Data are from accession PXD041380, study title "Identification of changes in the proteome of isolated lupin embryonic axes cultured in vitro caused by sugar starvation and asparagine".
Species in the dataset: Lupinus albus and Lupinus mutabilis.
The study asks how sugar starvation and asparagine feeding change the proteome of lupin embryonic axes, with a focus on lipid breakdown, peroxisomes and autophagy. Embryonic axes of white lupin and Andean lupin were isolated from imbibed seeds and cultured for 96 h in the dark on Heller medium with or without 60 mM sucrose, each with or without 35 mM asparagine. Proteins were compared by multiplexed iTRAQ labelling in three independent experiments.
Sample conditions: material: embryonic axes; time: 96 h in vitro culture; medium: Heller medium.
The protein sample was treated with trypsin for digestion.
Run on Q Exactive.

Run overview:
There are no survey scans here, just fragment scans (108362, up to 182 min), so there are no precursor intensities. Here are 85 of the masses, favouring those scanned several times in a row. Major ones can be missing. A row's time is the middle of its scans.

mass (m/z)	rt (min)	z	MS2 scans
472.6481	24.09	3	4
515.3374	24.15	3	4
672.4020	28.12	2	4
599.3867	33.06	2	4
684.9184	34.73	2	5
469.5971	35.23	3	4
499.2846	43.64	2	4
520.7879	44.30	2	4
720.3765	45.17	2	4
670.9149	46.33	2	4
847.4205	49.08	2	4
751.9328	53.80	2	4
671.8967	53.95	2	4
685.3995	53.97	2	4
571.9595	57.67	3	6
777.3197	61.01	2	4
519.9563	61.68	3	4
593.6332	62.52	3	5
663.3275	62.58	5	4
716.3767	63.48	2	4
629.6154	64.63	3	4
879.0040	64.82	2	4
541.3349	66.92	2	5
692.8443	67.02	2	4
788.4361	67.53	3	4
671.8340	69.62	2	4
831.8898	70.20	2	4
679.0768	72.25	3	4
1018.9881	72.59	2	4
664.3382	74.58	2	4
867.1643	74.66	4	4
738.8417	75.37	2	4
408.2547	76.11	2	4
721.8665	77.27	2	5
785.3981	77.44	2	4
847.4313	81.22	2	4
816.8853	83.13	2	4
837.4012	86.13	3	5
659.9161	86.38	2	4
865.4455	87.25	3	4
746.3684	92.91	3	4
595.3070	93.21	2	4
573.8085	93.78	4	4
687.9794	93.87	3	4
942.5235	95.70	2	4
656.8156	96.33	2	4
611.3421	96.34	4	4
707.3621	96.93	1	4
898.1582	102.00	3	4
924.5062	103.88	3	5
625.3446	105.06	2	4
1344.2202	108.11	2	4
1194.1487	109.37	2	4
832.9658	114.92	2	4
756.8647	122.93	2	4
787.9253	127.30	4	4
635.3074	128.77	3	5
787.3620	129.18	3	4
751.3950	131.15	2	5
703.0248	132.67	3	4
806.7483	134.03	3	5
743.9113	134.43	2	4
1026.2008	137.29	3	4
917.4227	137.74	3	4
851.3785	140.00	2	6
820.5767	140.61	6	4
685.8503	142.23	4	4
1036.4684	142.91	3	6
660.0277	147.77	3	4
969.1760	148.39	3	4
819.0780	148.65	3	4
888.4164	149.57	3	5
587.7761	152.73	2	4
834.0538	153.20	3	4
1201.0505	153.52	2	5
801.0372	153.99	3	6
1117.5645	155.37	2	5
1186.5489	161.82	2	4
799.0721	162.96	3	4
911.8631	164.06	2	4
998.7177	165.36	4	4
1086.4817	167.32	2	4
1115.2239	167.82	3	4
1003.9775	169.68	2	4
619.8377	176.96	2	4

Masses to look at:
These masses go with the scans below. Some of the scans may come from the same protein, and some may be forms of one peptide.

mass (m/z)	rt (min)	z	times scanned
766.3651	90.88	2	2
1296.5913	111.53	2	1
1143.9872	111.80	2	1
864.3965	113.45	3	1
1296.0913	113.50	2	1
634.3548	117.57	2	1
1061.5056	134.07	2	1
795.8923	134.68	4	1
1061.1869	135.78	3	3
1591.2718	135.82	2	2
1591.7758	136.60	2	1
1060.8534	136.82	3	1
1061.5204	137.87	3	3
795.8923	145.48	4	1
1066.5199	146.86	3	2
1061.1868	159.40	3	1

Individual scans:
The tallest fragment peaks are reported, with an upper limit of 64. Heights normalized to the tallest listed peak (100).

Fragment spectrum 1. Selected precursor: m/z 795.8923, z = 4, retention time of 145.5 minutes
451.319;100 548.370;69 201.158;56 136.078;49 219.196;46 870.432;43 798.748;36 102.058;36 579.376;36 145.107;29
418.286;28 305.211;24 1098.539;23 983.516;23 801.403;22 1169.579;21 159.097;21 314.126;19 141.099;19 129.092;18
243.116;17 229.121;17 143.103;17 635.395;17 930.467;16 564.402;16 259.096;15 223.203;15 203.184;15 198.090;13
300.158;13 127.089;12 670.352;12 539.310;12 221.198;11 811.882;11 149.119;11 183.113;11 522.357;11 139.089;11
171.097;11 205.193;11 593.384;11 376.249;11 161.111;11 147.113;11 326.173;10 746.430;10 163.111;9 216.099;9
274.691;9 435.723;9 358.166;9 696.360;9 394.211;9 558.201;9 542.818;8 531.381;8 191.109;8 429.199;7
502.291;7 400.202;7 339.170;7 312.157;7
Putative peptide: [+304.2054]-SFMEAIDAIDNGINQYDTDQSPK[+304.2054]
Estimated probability: 90%
Competing matches: n/a
Fragment matches: imm(Y) (136.078) | y2++ (274.691) | internal-AID (300.158) | whole tag (305.211) | internal-EAID (429.199) | y1 (451.319) | b2 (539.310) | y2 (548.370) | y3 (635.395) | b3 (670.352) | y4-NH3 (746.430) | b5 (870.432) | b6 (983.516) | b7 (1098.539) | b8 (1169.579)

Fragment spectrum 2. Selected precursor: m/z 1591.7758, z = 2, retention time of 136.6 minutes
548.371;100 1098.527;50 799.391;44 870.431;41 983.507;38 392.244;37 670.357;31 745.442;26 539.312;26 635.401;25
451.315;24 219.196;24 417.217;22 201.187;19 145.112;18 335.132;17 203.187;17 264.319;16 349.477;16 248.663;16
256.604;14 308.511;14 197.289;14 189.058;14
Putative peptide: [+304.2054]-SFMEAIDAIDN[+0.9840]GINQYDTDQSPK[+304.2054] picked at isotope +1
Estimated probability: 65%
Competing matches: [+304.2054]-SFMEAIDAIDNGIN[+0.9840]QYDTDQSPK[+304.2054] picked at isotope +1 (10%); [+304.2054]-SFMEAIDAIDN[+0.9840]GIN[+0.9840]QYDTDQSPK[+304.2054] (5%)
Fragment matches, taking the likeliest candidate: b1 (392.244) | y1 (451.315) | b2 (539.312) | y2 (548.371) | y3 (635.401) | b3 (670.357) | y4-H2O (745.442) | b4 (799.391) | b5 (870.431) | b6 (983.507) | b7 (1098.527)

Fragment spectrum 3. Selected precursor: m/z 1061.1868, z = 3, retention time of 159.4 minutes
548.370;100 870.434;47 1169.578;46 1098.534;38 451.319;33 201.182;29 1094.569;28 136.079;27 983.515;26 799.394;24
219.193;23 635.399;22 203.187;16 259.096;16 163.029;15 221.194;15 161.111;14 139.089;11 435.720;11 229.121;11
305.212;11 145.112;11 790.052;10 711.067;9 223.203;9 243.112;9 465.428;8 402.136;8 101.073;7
Against scan 1, the neutral mass is about 1.00 Da heavier. Recurring here: scan 1's b5, b6, b7, b8, y1, y2 and y3.
Putative peptide: [+304.2054]-SFMEAIDAIDN[+0.9840]GINQYDTDQSPK[+304.2054]
Estimated probability: 70%
Competing matches: [+304.2054]-SFMEAIDAIDNGIN[+0.9840]QYDTDQSPK[+304.2054] (15%)
Fragment matches, taking the likeliest candidate: whole tag (305.212) | y1 (451.319) | y2 (548.370) | y3 (635.399) | b4 (799.394) | b5 (870.434) | b6 (983.515) | y7 (1094.569) | b7 (1098.534) | b8 (1169.578)

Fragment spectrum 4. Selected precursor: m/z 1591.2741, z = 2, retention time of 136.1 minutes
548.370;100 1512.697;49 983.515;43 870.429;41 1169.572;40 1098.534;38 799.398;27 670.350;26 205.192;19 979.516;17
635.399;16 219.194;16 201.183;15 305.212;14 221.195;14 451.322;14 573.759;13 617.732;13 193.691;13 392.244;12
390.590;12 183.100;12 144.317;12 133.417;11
Against scan 1, this peptide measures about 0.99 Da heavier. Recurring here: scan 1's b3, b5, b6, b7, b8, y1, y2 and y3.
Putative peptide: [+304.2054]-SFMEAIDAIDN[+0.9840]GINQYDTDQSPK[+304.2054]
Estimated probability: 85%
Competing matches: n/a
Fragment matches: whole tag (305.212) | b1 (392.244) | y1 (451.322) | y2 (548.370) | y3 (635.399) | b3 (670.350) | b4 (799.398) | b5 (870.429) | b6 (983.515) | b7 (1098.534) | b8 (1169.572) | b11 (1512.697)

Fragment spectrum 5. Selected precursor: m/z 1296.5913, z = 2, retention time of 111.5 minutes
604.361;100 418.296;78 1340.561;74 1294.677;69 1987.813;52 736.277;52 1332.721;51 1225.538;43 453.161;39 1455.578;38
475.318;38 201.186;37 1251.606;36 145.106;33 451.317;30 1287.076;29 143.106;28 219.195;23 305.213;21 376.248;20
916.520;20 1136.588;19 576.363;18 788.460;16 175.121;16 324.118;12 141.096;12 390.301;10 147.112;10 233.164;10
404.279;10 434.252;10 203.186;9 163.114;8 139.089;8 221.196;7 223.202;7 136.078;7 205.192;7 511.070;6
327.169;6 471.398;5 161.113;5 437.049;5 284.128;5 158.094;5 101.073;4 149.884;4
Putative peptide: [+304.2054]-LGEPSQGYDDFAASLPADEC[+45.9877]R picked at isotope +1
Estimated probability: 99%
Competing matches: n/a
Fragment matches: imm(Y) (136.078) | y1-NH3 (158.094) | y1 (175.121) | whole tag (305.213) | y2 (324.118) | a1 (390.301) | b1 (418.296) | y3 (453.161) | b2 (475.318) | a3 (576.363) | b3 (604.361) | y6 (736.277) | b6 (916.520) | b8 (1136.588) | y11 (1225.538) | b9 (1251.606) | prec-H2O++ (1287.076) | y12 (1340.561) | y13 (1455.578) | y18 (1987.813)

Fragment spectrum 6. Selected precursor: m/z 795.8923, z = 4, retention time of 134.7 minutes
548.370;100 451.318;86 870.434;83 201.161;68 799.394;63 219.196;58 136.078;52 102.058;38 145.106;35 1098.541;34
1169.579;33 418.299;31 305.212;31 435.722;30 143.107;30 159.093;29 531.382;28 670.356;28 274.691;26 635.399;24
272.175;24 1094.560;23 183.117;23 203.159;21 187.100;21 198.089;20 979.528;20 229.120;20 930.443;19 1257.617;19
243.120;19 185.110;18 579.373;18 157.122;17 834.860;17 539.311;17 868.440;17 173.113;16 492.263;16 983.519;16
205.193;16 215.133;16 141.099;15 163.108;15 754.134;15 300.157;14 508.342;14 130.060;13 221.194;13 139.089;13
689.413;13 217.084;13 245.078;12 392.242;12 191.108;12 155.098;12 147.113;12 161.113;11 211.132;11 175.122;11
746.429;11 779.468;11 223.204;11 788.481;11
The same precursor as scan 1, but 11 min earlier. Recurring here: scan 1's b5, b6, b7, b8, y1, y2, y2++ and y3.
Putative peptide: [+304.2054]-SFMEAIDAIDNGINQYDTDQSPK[+304.2054]
Estimated probability: 99%
Competing matches: n/a
Fragment matches: imm(Y) (136.078) | internal-ID (229.120) | y2++ (274.691) | internal-AID (300.157) | whole tag (305.212) | b1 (392.242) | y1 (451.318) | b2 (539.311) | y2 (548.370) | y3 (635.399) | b3 (670.356) | y4-NH3 (746.429) | b4 (799.394) | b5 (870.434) | y6 (979.528) | b6 (983.519) | y7 (1094.560) | b7 (1098.541) | b8 (1169.579) | y8 (1257.617)

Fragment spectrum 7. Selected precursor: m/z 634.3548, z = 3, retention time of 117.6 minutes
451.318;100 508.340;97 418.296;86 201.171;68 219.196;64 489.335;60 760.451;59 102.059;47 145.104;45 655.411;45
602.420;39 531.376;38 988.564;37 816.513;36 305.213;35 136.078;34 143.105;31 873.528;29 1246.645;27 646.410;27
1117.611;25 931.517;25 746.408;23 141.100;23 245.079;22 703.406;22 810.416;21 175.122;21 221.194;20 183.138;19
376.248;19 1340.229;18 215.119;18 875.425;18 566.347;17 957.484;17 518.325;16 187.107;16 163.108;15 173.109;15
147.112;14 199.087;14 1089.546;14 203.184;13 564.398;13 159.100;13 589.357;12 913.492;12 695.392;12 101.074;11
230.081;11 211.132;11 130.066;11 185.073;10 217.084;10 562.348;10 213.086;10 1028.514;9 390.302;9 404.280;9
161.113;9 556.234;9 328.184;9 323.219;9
Putative peptide: [+304.2054]-LIDNLDEEFGK[+304.2054]
Estimated probability: 99%
Competing matches: n/a
Fragment matches: whole tag (305.213) | a1 (390.302) | b1 (418.296) | y1 (451.318) | y2 (508.340) | b2 (531.376) | b3 (646.410) | y3 (655.411) | b4 (760.451) | b5 (873.528) | y5 (913.492) | b6 (988.564) | y6 (1028.514) | b7 (1117.611) | b8 (1246.645)

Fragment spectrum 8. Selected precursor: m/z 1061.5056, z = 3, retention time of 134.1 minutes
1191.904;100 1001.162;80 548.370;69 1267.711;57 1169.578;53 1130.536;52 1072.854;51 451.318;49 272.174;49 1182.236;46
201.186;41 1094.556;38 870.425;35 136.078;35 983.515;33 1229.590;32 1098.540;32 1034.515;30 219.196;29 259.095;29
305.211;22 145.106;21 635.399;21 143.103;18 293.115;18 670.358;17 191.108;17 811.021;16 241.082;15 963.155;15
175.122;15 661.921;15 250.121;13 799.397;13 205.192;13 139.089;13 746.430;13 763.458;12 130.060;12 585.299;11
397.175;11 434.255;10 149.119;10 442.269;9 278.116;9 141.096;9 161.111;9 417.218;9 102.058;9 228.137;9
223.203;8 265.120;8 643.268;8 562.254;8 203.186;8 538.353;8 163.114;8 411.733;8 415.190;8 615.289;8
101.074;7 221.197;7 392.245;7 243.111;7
Against scan 4, this peptide measures about 0.96 Da heavier. The peaks in common include that scan's b4, b5, b6, b7, b8, y1, y2 and y3.
Putative peptide: [+304.2054]-SFMEAIDAIDN[+0.9840]GIN[+0.9840]QYDTDQSPK[+304.2054]
Estimated probability: 50%
Competing matches: [+304.2054]-SFMEAIDAIDN[+0.9840]GINQ[+0.9840]YDTDQSPK[+304.2054] (15%); [+304.2054]-SFMEAIDAIDN[+0.9840]GINQYDTDQSPK[+304.2054] picked at isotope +1 (10%)
Fragment matches, taking the likeliest candidate: imm(Y) (136.078) | whole tag (305.211) | b1 (392.245) | y1 (451.318) | y2 (548.370) | y3 (635.399) | b3 (670.358) | y4-NH3 (746.430) | y4 (763.458) | b4 (799.397) | b5 (870.425) | b6 (983.515) | y7 (1094.556) | b7 (1098.540) | b8 (1169.578)

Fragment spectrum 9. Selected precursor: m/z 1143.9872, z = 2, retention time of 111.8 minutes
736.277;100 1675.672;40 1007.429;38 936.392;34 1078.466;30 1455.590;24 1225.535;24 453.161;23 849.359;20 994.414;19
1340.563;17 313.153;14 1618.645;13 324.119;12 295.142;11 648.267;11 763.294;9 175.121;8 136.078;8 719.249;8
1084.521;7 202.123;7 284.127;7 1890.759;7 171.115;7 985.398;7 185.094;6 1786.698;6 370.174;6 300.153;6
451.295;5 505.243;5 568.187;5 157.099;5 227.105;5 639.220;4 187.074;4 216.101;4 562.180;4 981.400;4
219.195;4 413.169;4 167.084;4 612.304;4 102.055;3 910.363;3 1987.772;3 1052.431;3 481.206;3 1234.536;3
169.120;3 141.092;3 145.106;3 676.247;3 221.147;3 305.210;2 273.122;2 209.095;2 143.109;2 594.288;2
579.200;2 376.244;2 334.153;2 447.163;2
Putative peptide: LGEPSQGYDDFAASLPADEC[+45.9877]R
Estimated probability: 99%
Competing matches: n/a
Fragment matches: imm(E) (102.055) | imm(Y) (136.078) | b2 (171.115) | y1 (175.121) | internal-PS (185.094) | internal-EP (227.105) | internal-SQG (273.122) | internal-GEP (284.127) | internal-PSQ-H2O (295.142) | b3 (300.153) | internal-PSQ (313.153) | y2 (324.119) | internal-PSQG (370.174) | internal-PADE (413.169) | y3 (453.161) | y4 (568.187) | b6-H2O (594.288) | b6 (612.304) | y5 (639.220) | internal-PSQGYD (648.267) | y6-NH3 (719.249) | y6 (736.277) | y7 (849.359) | y8 (936.392) | y18-H2O++ (985.398) | y18++ (994.414) | y9 (1007.429) | y10 (1078.466) | y11 (1225.535) | y12 (1340.563) | y13 (1455.590) | y14 (1618.645) | y15 (1675.672) | y16-NH3 (1786.698) | y17 (1890.759)

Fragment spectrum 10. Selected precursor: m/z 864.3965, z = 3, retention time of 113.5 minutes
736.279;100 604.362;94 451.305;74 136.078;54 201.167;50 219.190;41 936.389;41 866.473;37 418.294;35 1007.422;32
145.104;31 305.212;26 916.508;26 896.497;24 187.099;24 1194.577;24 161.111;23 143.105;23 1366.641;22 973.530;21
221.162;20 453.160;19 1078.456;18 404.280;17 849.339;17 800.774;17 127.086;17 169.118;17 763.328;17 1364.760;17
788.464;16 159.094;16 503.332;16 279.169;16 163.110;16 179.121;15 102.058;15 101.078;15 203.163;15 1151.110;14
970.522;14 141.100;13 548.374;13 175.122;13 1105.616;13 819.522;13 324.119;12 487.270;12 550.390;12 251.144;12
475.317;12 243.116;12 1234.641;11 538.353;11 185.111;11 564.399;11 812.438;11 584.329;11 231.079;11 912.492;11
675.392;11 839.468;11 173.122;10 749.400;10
Against scan 9, the neutral mass is about 304.21 Da heavier. The peaks in common include scan 9's y1, y2, y3, y6, y8, y9 and y10. Moved by the same mass: that scan's b2 to 475.317, b3 to 604.362, b6 to 916.508.
Putative peptide: [+304.2054]-LGEPSQGYDDFAASLPADEC[+45.9877]R
Estimated probability: 99%
Competing matches: n/a
Fragment matches: imm(Y) (136.078) | y1 (175.122) | whole tag (305.212) | y2 (324.119) | b1 (418.294) | y3 (453.160) | b2 (475.317) | b3 (604.362) | y6 (736.279) | b6 (916.508) | y8 (936.389) | b7 (973.530) | y9 (1007.422) | y10 (1078.456) | b10 (1366.641)

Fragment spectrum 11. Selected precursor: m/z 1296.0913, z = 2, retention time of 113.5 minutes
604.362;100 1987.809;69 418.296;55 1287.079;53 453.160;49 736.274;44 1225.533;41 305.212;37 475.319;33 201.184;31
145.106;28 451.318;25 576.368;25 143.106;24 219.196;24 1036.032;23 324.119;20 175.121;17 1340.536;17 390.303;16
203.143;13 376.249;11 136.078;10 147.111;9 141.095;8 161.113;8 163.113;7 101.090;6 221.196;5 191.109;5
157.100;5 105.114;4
Same neutral mass as scan 10, in a different charge state and at about the same time. Shared peaks include that scan's b1, b2, b3, y1, y2, y3 and y6.
Putative peptide: [+304.2054]-LGEPSQGYDDFAASLPADEC[+45.9877]R
Estimated probability: 90%
Competing matches: n/a
Fragment matches: imm(Y) (136.078) | y1 (175.121) | whole tag (305.212) | y2 (324.119) | a1 (390.303) | b1 (418.296) | y3 (453.160) | b2 (475.319) | a3 (576.368) | b3 (604.362) | y6 (736.274) | y11 (1225.533) | prec-H2O++ (1287.079) | y18 (1987.809)

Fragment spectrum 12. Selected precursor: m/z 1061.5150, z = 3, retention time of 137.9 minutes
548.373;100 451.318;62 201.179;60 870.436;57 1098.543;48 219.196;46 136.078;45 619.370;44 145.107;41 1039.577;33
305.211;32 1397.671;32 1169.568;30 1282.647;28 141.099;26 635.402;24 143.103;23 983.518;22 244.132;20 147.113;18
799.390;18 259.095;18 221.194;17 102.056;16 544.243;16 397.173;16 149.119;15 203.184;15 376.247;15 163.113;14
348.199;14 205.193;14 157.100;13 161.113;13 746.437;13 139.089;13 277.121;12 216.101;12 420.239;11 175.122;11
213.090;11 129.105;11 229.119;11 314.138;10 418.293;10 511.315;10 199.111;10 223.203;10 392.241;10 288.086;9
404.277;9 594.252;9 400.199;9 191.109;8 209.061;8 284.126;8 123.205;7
Putative peptide: [+304.2054]-SFMEAIDAIDN[+0.9840]GIN[+0.9840]QYDTDQSPK[+304.2054]
Estimated probability: 40%
Competing matches: [+304.2054]-SFMEAIDAIDN[+0.9840]GINQ[+0.9840]YDTDQSPK[+304.2054] (15%); [+304.2054]-SFMEAIDAIDN[+0.9840]GINQYDTDQSPK[+304.2054] picked at isotope +1 (10%); [+304.2054]-SFMEAIDAIDN[+0.9840]GINQYDTDQ[+0.9840]SPK[+304.2054] (5%)
Fragment matches, taking the likeliest candidate: imm(Y) (136.078) | internal-ID (229.119) | whole tag (305.211) | b1 (392.241) | y1 (451.318) | a2 (511.315) | y2 (548.373) | y3 (635.402) | y4-NH3 (746.437) | b4 (799.390) | b5 (870.436) | b6 (983.518) | b7 (1098.543) | b8 (1169.568) | b9 (1282.647) | b10 (1397.671)

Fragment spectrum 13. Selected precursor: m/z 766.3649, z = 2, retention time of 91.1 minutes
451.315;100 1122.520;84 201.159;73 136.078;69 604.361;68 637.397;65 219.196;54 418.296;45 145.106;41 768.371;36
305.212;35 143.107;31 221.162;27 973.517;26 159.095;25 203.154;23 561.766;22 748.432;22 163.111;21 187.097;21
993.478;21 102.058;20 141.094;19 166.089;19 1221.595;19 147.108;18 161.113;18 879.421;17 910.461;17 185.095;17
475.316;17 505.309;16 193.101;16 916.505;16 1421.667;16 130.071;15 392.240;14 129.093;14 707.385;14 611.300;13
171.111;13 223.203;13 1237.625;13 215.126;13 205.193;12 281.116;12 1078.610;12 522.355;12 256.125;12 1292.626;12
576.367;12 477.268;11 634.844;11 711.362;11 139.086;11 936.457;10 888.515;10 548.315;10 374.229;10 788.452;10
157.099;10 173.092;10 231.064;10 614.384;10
Against scan 10, this peptide measures about 1059.45 Da lighter. Shared peaks include scan 10's b1, b2, b3, b6 and b7.
Putative peptide: [+304.2054]-LGEPSQGYDDF
Estimated probability: 99%
Competing matches: n/a
Fragment matches: imm(Y) (136.078) | y1 (166.089) | y2 (281.116) | whole tag (305.212) | b1 (418.296) | b2 (475.316) | a3 (576.367) | b3 (604.361) | b5 (788.452) | a6 (888.515) | b6 (916.505) | b7 (973.517)

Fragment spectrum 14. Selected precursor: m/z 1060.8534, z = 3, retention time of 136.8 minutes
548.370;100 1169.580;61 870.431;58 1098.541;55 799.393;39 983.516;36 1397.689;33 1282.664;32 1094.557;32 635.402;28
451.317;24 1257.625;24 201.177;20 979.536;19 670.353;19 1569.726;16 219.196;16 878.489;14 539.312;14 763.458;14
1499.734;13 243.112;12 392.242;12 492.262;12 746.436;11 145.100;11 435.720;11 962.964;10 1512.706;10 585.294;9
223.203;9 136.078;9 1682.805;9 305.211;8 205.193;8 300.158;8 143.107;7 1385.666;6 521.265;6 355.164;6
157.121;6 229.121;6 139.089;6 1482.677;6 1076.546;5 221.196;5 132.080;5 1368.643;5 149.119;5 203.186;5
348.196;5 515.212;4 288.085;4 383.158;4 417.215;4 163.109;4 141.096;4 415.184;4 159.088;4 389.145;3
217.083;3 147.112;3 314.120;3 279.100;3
Same neutral mass as scan 1, in a different charge state, but 9 min earlier. The peaks in common include that scan's b3, b5, b6, b7, b8, y1, y2 and y3.
Putative peptide: [+304.2054]-SFMEAIDAIDNGINQYDTDQSPK[+304.2054]
Estimated probability: 99%
Competing matches: n/a
Fragment matches: internal-DT (217.083) | whole tag (305.211) | b1 (392.242) | internal-DAID (415.184) | y1 (451.317) | b2 (539.312) | y2 (548.370) | y3 (635.402) | b3 (670.353) | y4-NH3 (746.436) | y4 (763.458) | b4 (799.393) | b5 (870.431) | y5 (878.489) | y6 (979.536) | b6 (983.516) | y7-H2O (1076.546) | y7 (1094.557) | b7 (1098.541) | b8 (1169.580) | y8 (1257.625) | b9 (1282.664) | y9-NH3 (1368.643) | b10 (1397.689) | y10 (1499.734)

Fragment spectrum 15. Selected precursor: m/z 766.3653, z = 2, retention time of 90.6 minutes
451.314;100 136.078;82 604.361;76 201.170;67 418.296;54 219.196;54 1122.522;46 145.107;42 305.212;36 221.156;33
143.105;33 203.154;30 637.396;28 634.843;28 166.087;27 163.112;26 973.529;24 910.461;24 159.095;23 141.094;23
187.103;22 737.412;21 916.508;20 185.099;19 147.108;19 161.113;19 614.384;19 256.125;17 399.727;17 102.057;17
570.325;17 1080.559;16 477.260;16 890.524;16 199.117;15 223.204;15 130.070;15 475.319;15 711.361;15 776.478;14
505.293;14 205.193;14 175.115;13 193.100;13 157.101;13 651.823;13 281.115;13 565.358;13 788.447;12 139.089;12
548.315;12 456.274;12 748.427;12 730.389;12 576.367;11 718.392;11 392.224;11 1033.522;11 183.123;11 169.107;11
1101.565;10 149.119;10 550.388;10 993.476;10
Same precursor as scan 13. Shared peaks include that scan's b1, b2, b3, b5, b6, b7, y1 and y2.
Putative peptide: [+304.2054]-LGEPSQGYDDF
Estimated probability: 99%
Competing matches: n/a
Fragment matches: imm(E) (102.057) | imm(Y) (136.078) | y1 (166.087) | y2 (281.115) | whole tag (305.212) | b1 (418.296) | b2 (475.319) | a3 (576.367) | b3 (604.361) | b5 (788.447) | b6 (916.508) | b7 (973.529)

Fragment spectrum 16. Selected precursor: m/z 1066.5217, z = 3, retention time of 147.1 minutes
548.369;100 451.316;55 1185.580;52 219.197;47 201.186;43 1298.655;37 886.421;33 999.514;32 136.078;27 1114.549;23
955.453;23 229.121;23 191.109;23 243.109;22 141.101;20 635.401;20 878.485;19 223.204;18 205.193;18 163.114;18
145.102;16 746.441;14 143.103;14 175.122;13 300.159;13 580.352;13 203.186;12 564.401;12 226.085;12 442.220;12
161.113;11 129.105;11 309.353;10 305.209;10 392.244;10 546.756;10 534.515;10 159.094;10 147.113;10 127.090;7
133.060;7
Putative peptide: [+304.2054]-SFM[+15.9949]EAIDAIDN[+0.9840]GINQYDTDQSPK[+304.2054]
Estimated probability: 40%
Competing matches: [+304.2054]-SFM[+15.9949]EAIDAIDNGINQYDTDQSPK[+304.2054] picked at isotope +1 (35%); [+304.2054]-SFM[+15.9949]EAIDAIDNGIN[+0.9840]QYDTDQSPK[+304.2054] (10%)
Fragment matches, taking the likeliest candidate: internal-NQ (243.109) | b1 (392.244) | y1 (451.316) | y2 (548.369) | y3 (635.401) | y4-NH3 (746.441) | y5 (878.485) | b5 (886.421) | b6 (999.514) | b7 (1114.549) | b8 (1185.580) | b9 (1298.655)

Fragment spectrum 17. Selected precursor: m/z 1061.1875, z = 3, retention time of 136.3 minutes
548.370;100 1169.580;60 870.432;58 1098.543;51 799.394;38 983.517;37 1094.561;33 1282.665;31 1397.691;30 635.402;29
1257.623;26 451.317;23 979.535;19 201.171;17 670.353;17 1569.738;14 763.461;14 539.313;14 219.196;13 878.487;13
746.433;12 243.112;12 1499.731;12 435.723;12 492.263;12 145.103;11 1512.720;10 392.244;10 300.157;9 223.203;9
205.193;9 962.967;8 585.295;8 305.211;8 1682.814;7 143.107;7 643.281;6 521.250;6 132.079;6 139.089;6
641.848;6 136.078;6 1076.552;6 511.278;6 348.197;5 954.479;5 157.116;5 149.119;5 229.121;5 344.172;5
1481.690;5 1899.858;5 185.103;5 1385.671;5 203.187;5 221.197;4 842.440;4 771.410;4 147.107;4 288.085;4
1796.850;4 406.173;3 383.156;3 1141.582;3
The same neutral mass as scan 4, in a different charge state and at about the same time. Shared peaks include scan 4's b5, b6, b7, b8, b11, y1, y2 and y3.
Putative peptide: [+304.2054]-SFMEAIDAIDN[+0.9840]GINQYDTDQSPK[+304.2054]
Estimated probability: 99%
Competing matches: n/a
Fragment matches: internal-AID (300.157) | whole tag (305.211) | b1 (392.244) | internal-NQY (406.173) | y1 (451.317) | b2 (539.313) | y2 (548.370) | y3 (635.402) | b3 (670.353) | y4-NH3 (746.433) | y4 (763.461) | b4 (799.394) | a5 (842.440) | b5 (870.432) | y5 (878.487) | y6 (979.535) | b6 (983.517) | y7-H2O (1076.552) | y7 (1094.561) | b7 (1098.543) | a8 (1141.582) | b8 (1169.580) | y8 (1257.623) | b9 (1282.665) | y9 (1385.671) | b10 (1397.691) | y10 (1499.731) | b11 (1512.720) | b12 (1569.738) | b13 (1682.814) | b14 (1796.850)

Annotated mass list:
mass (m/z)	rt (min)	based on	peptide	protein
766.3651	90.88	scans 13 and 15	[+304.2054]-LGEPSQGYDDF	Putative ADF/Cofilin, ADF-H/Gelsolin-like domain-containing protein (A0A6A5P0B9)
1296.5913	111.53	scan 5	[+304.2054]-LGEPSQGYDDFAASLPADEC[+45.9877]R picked at isotope +1	Putative ADF/Cofilin, ADF-H/Gelsolin-like domain-containing protein (A0A6A5P0B9)
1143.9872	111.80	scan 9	LGEPSQGYDDFAASLPADEC[+45.9877]R	Putative ADF/Cofilin, ADF-H/Gelsolin-like domain-containing protein (A0A6A5P0B9)
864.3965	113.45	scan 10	[+304.2054]-LGEPSQGYDDFAASLPADEC[+45.9877]R	Putative ADF/Cofilin, ADF-H/Gelsolin-like domain-containing protein (A0A6A5P0B9)
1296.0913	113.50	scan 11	[+304.2054]-LGEPSQGYDDFAASLPADEC[+45.9877]R	Putative ADF/Cofilin, ADF-H/Gelsolin-like domain-containing protein (A0A6A5P0B9)
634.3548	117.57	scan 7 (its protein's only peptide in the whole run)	[+304.2054]-LIDNLDEEFGK[+304.2054]	Putative EH domain-containing protein (A0A6A4NZY7) (rests on one peptide)
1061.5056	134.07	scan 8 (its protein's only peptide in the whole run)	[+304.2054]-SFMEAIDAIDN[+0.9840]GIN[+0.9840]QYDTDQSPK[+304.2054] (uncertain)	Putative metal-dependent protein hydrolase (A0A6A5M8N3), if the peptide is right (rests on one peptide)
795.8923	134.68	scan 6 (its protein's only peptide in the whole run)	[+304.2054]-SFMEAIDAIDNGINQYDTDQSPK[+304.2054]	Putative metal-dependent protein hydrolase (A0A6A5M8N3) (rests on one peptide)
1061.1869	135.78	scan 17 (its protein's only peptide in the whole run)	[+304.2054]-SFMEAIDAIDN[+0.9840]GINQYDTDQSPK[+304.2054]	Putative metal-dependent protein hydrolase (A0A6A5M8N3) (rests on one peptide)
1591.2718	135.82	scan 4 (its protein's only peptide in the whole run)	[+304.2054]-SFMEAIDAIDN[+0.9840]GINQYDTDQSPK[+304.2054]	Putative metal-dependent protein hydrolase (A0A6A5M8N3) (rests on one peptide)
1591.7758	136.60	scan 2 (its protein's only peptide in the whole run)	[+304.2054]-SFMEAIDAIDN[+0.9840]GINQYDTDQSPK[+304.2054] picked at isotope +1 (uncertain)	Putative metal-dependent protein hydrolase (A0A6A5M8N3) (rests on one peptide)
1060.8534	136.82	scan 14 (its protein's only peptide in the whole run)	[+304.2054]-SFMEAIDAIDNGINQYDTDQSPK[+304.2054]	Putative metal-dependent protein hydrolase (A0A6A5M8N3) (rests on one peptide)
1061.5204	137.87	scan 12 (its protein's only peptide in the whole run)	[+304.2054]-SFMEAIDAIDN[+0.9840]GIN[+0.9840]QYDTDQSPK[+304.2054] (only a guess)	Putative metal-dependent protein hydrolase (A0A6A5M8N3), if the peptide is right (rests on one peptide)
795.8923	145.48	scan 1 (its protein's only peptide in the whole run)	[+304.2054]-SFMEAIDAIDNGINQYDTDQSPK[+304.2054]	Putative metal-dependent protein hydrolase (A0A6A5M8N3) (rests on one peptide)
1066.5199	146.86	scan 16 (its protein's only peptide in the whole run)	[+304.2054]-SFM[+15.9949]EAIDAIDN[+0.9840]GINQYDTDQSPK[+304.2054] (uncertain)	Putative metal-dependent protein hydrolase (A0A6A5M8N3) (rests on one peptide)
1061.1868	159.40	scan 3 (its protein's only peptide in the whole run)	[+304.2054]-SFMEAIDAIDN[+0.9840]GINQYDTDQSPK[+304.2054] (uncertain)	Putative metal-dependent protein hydrolase (A0A6A5M8N3), if the peptide is right (rests on one peptide)

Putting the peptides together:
- Scans 5, 9, 10, 11, 13 and 15: 2 peptides of Putative ADF/Cofilin, ADF-H/Gelsolin-like domain-containing protein (Lalb_Chr18g0057681, A0A6A5P0B9, Lupinus albus). These scans cover residues 46-66 of its 139 residues.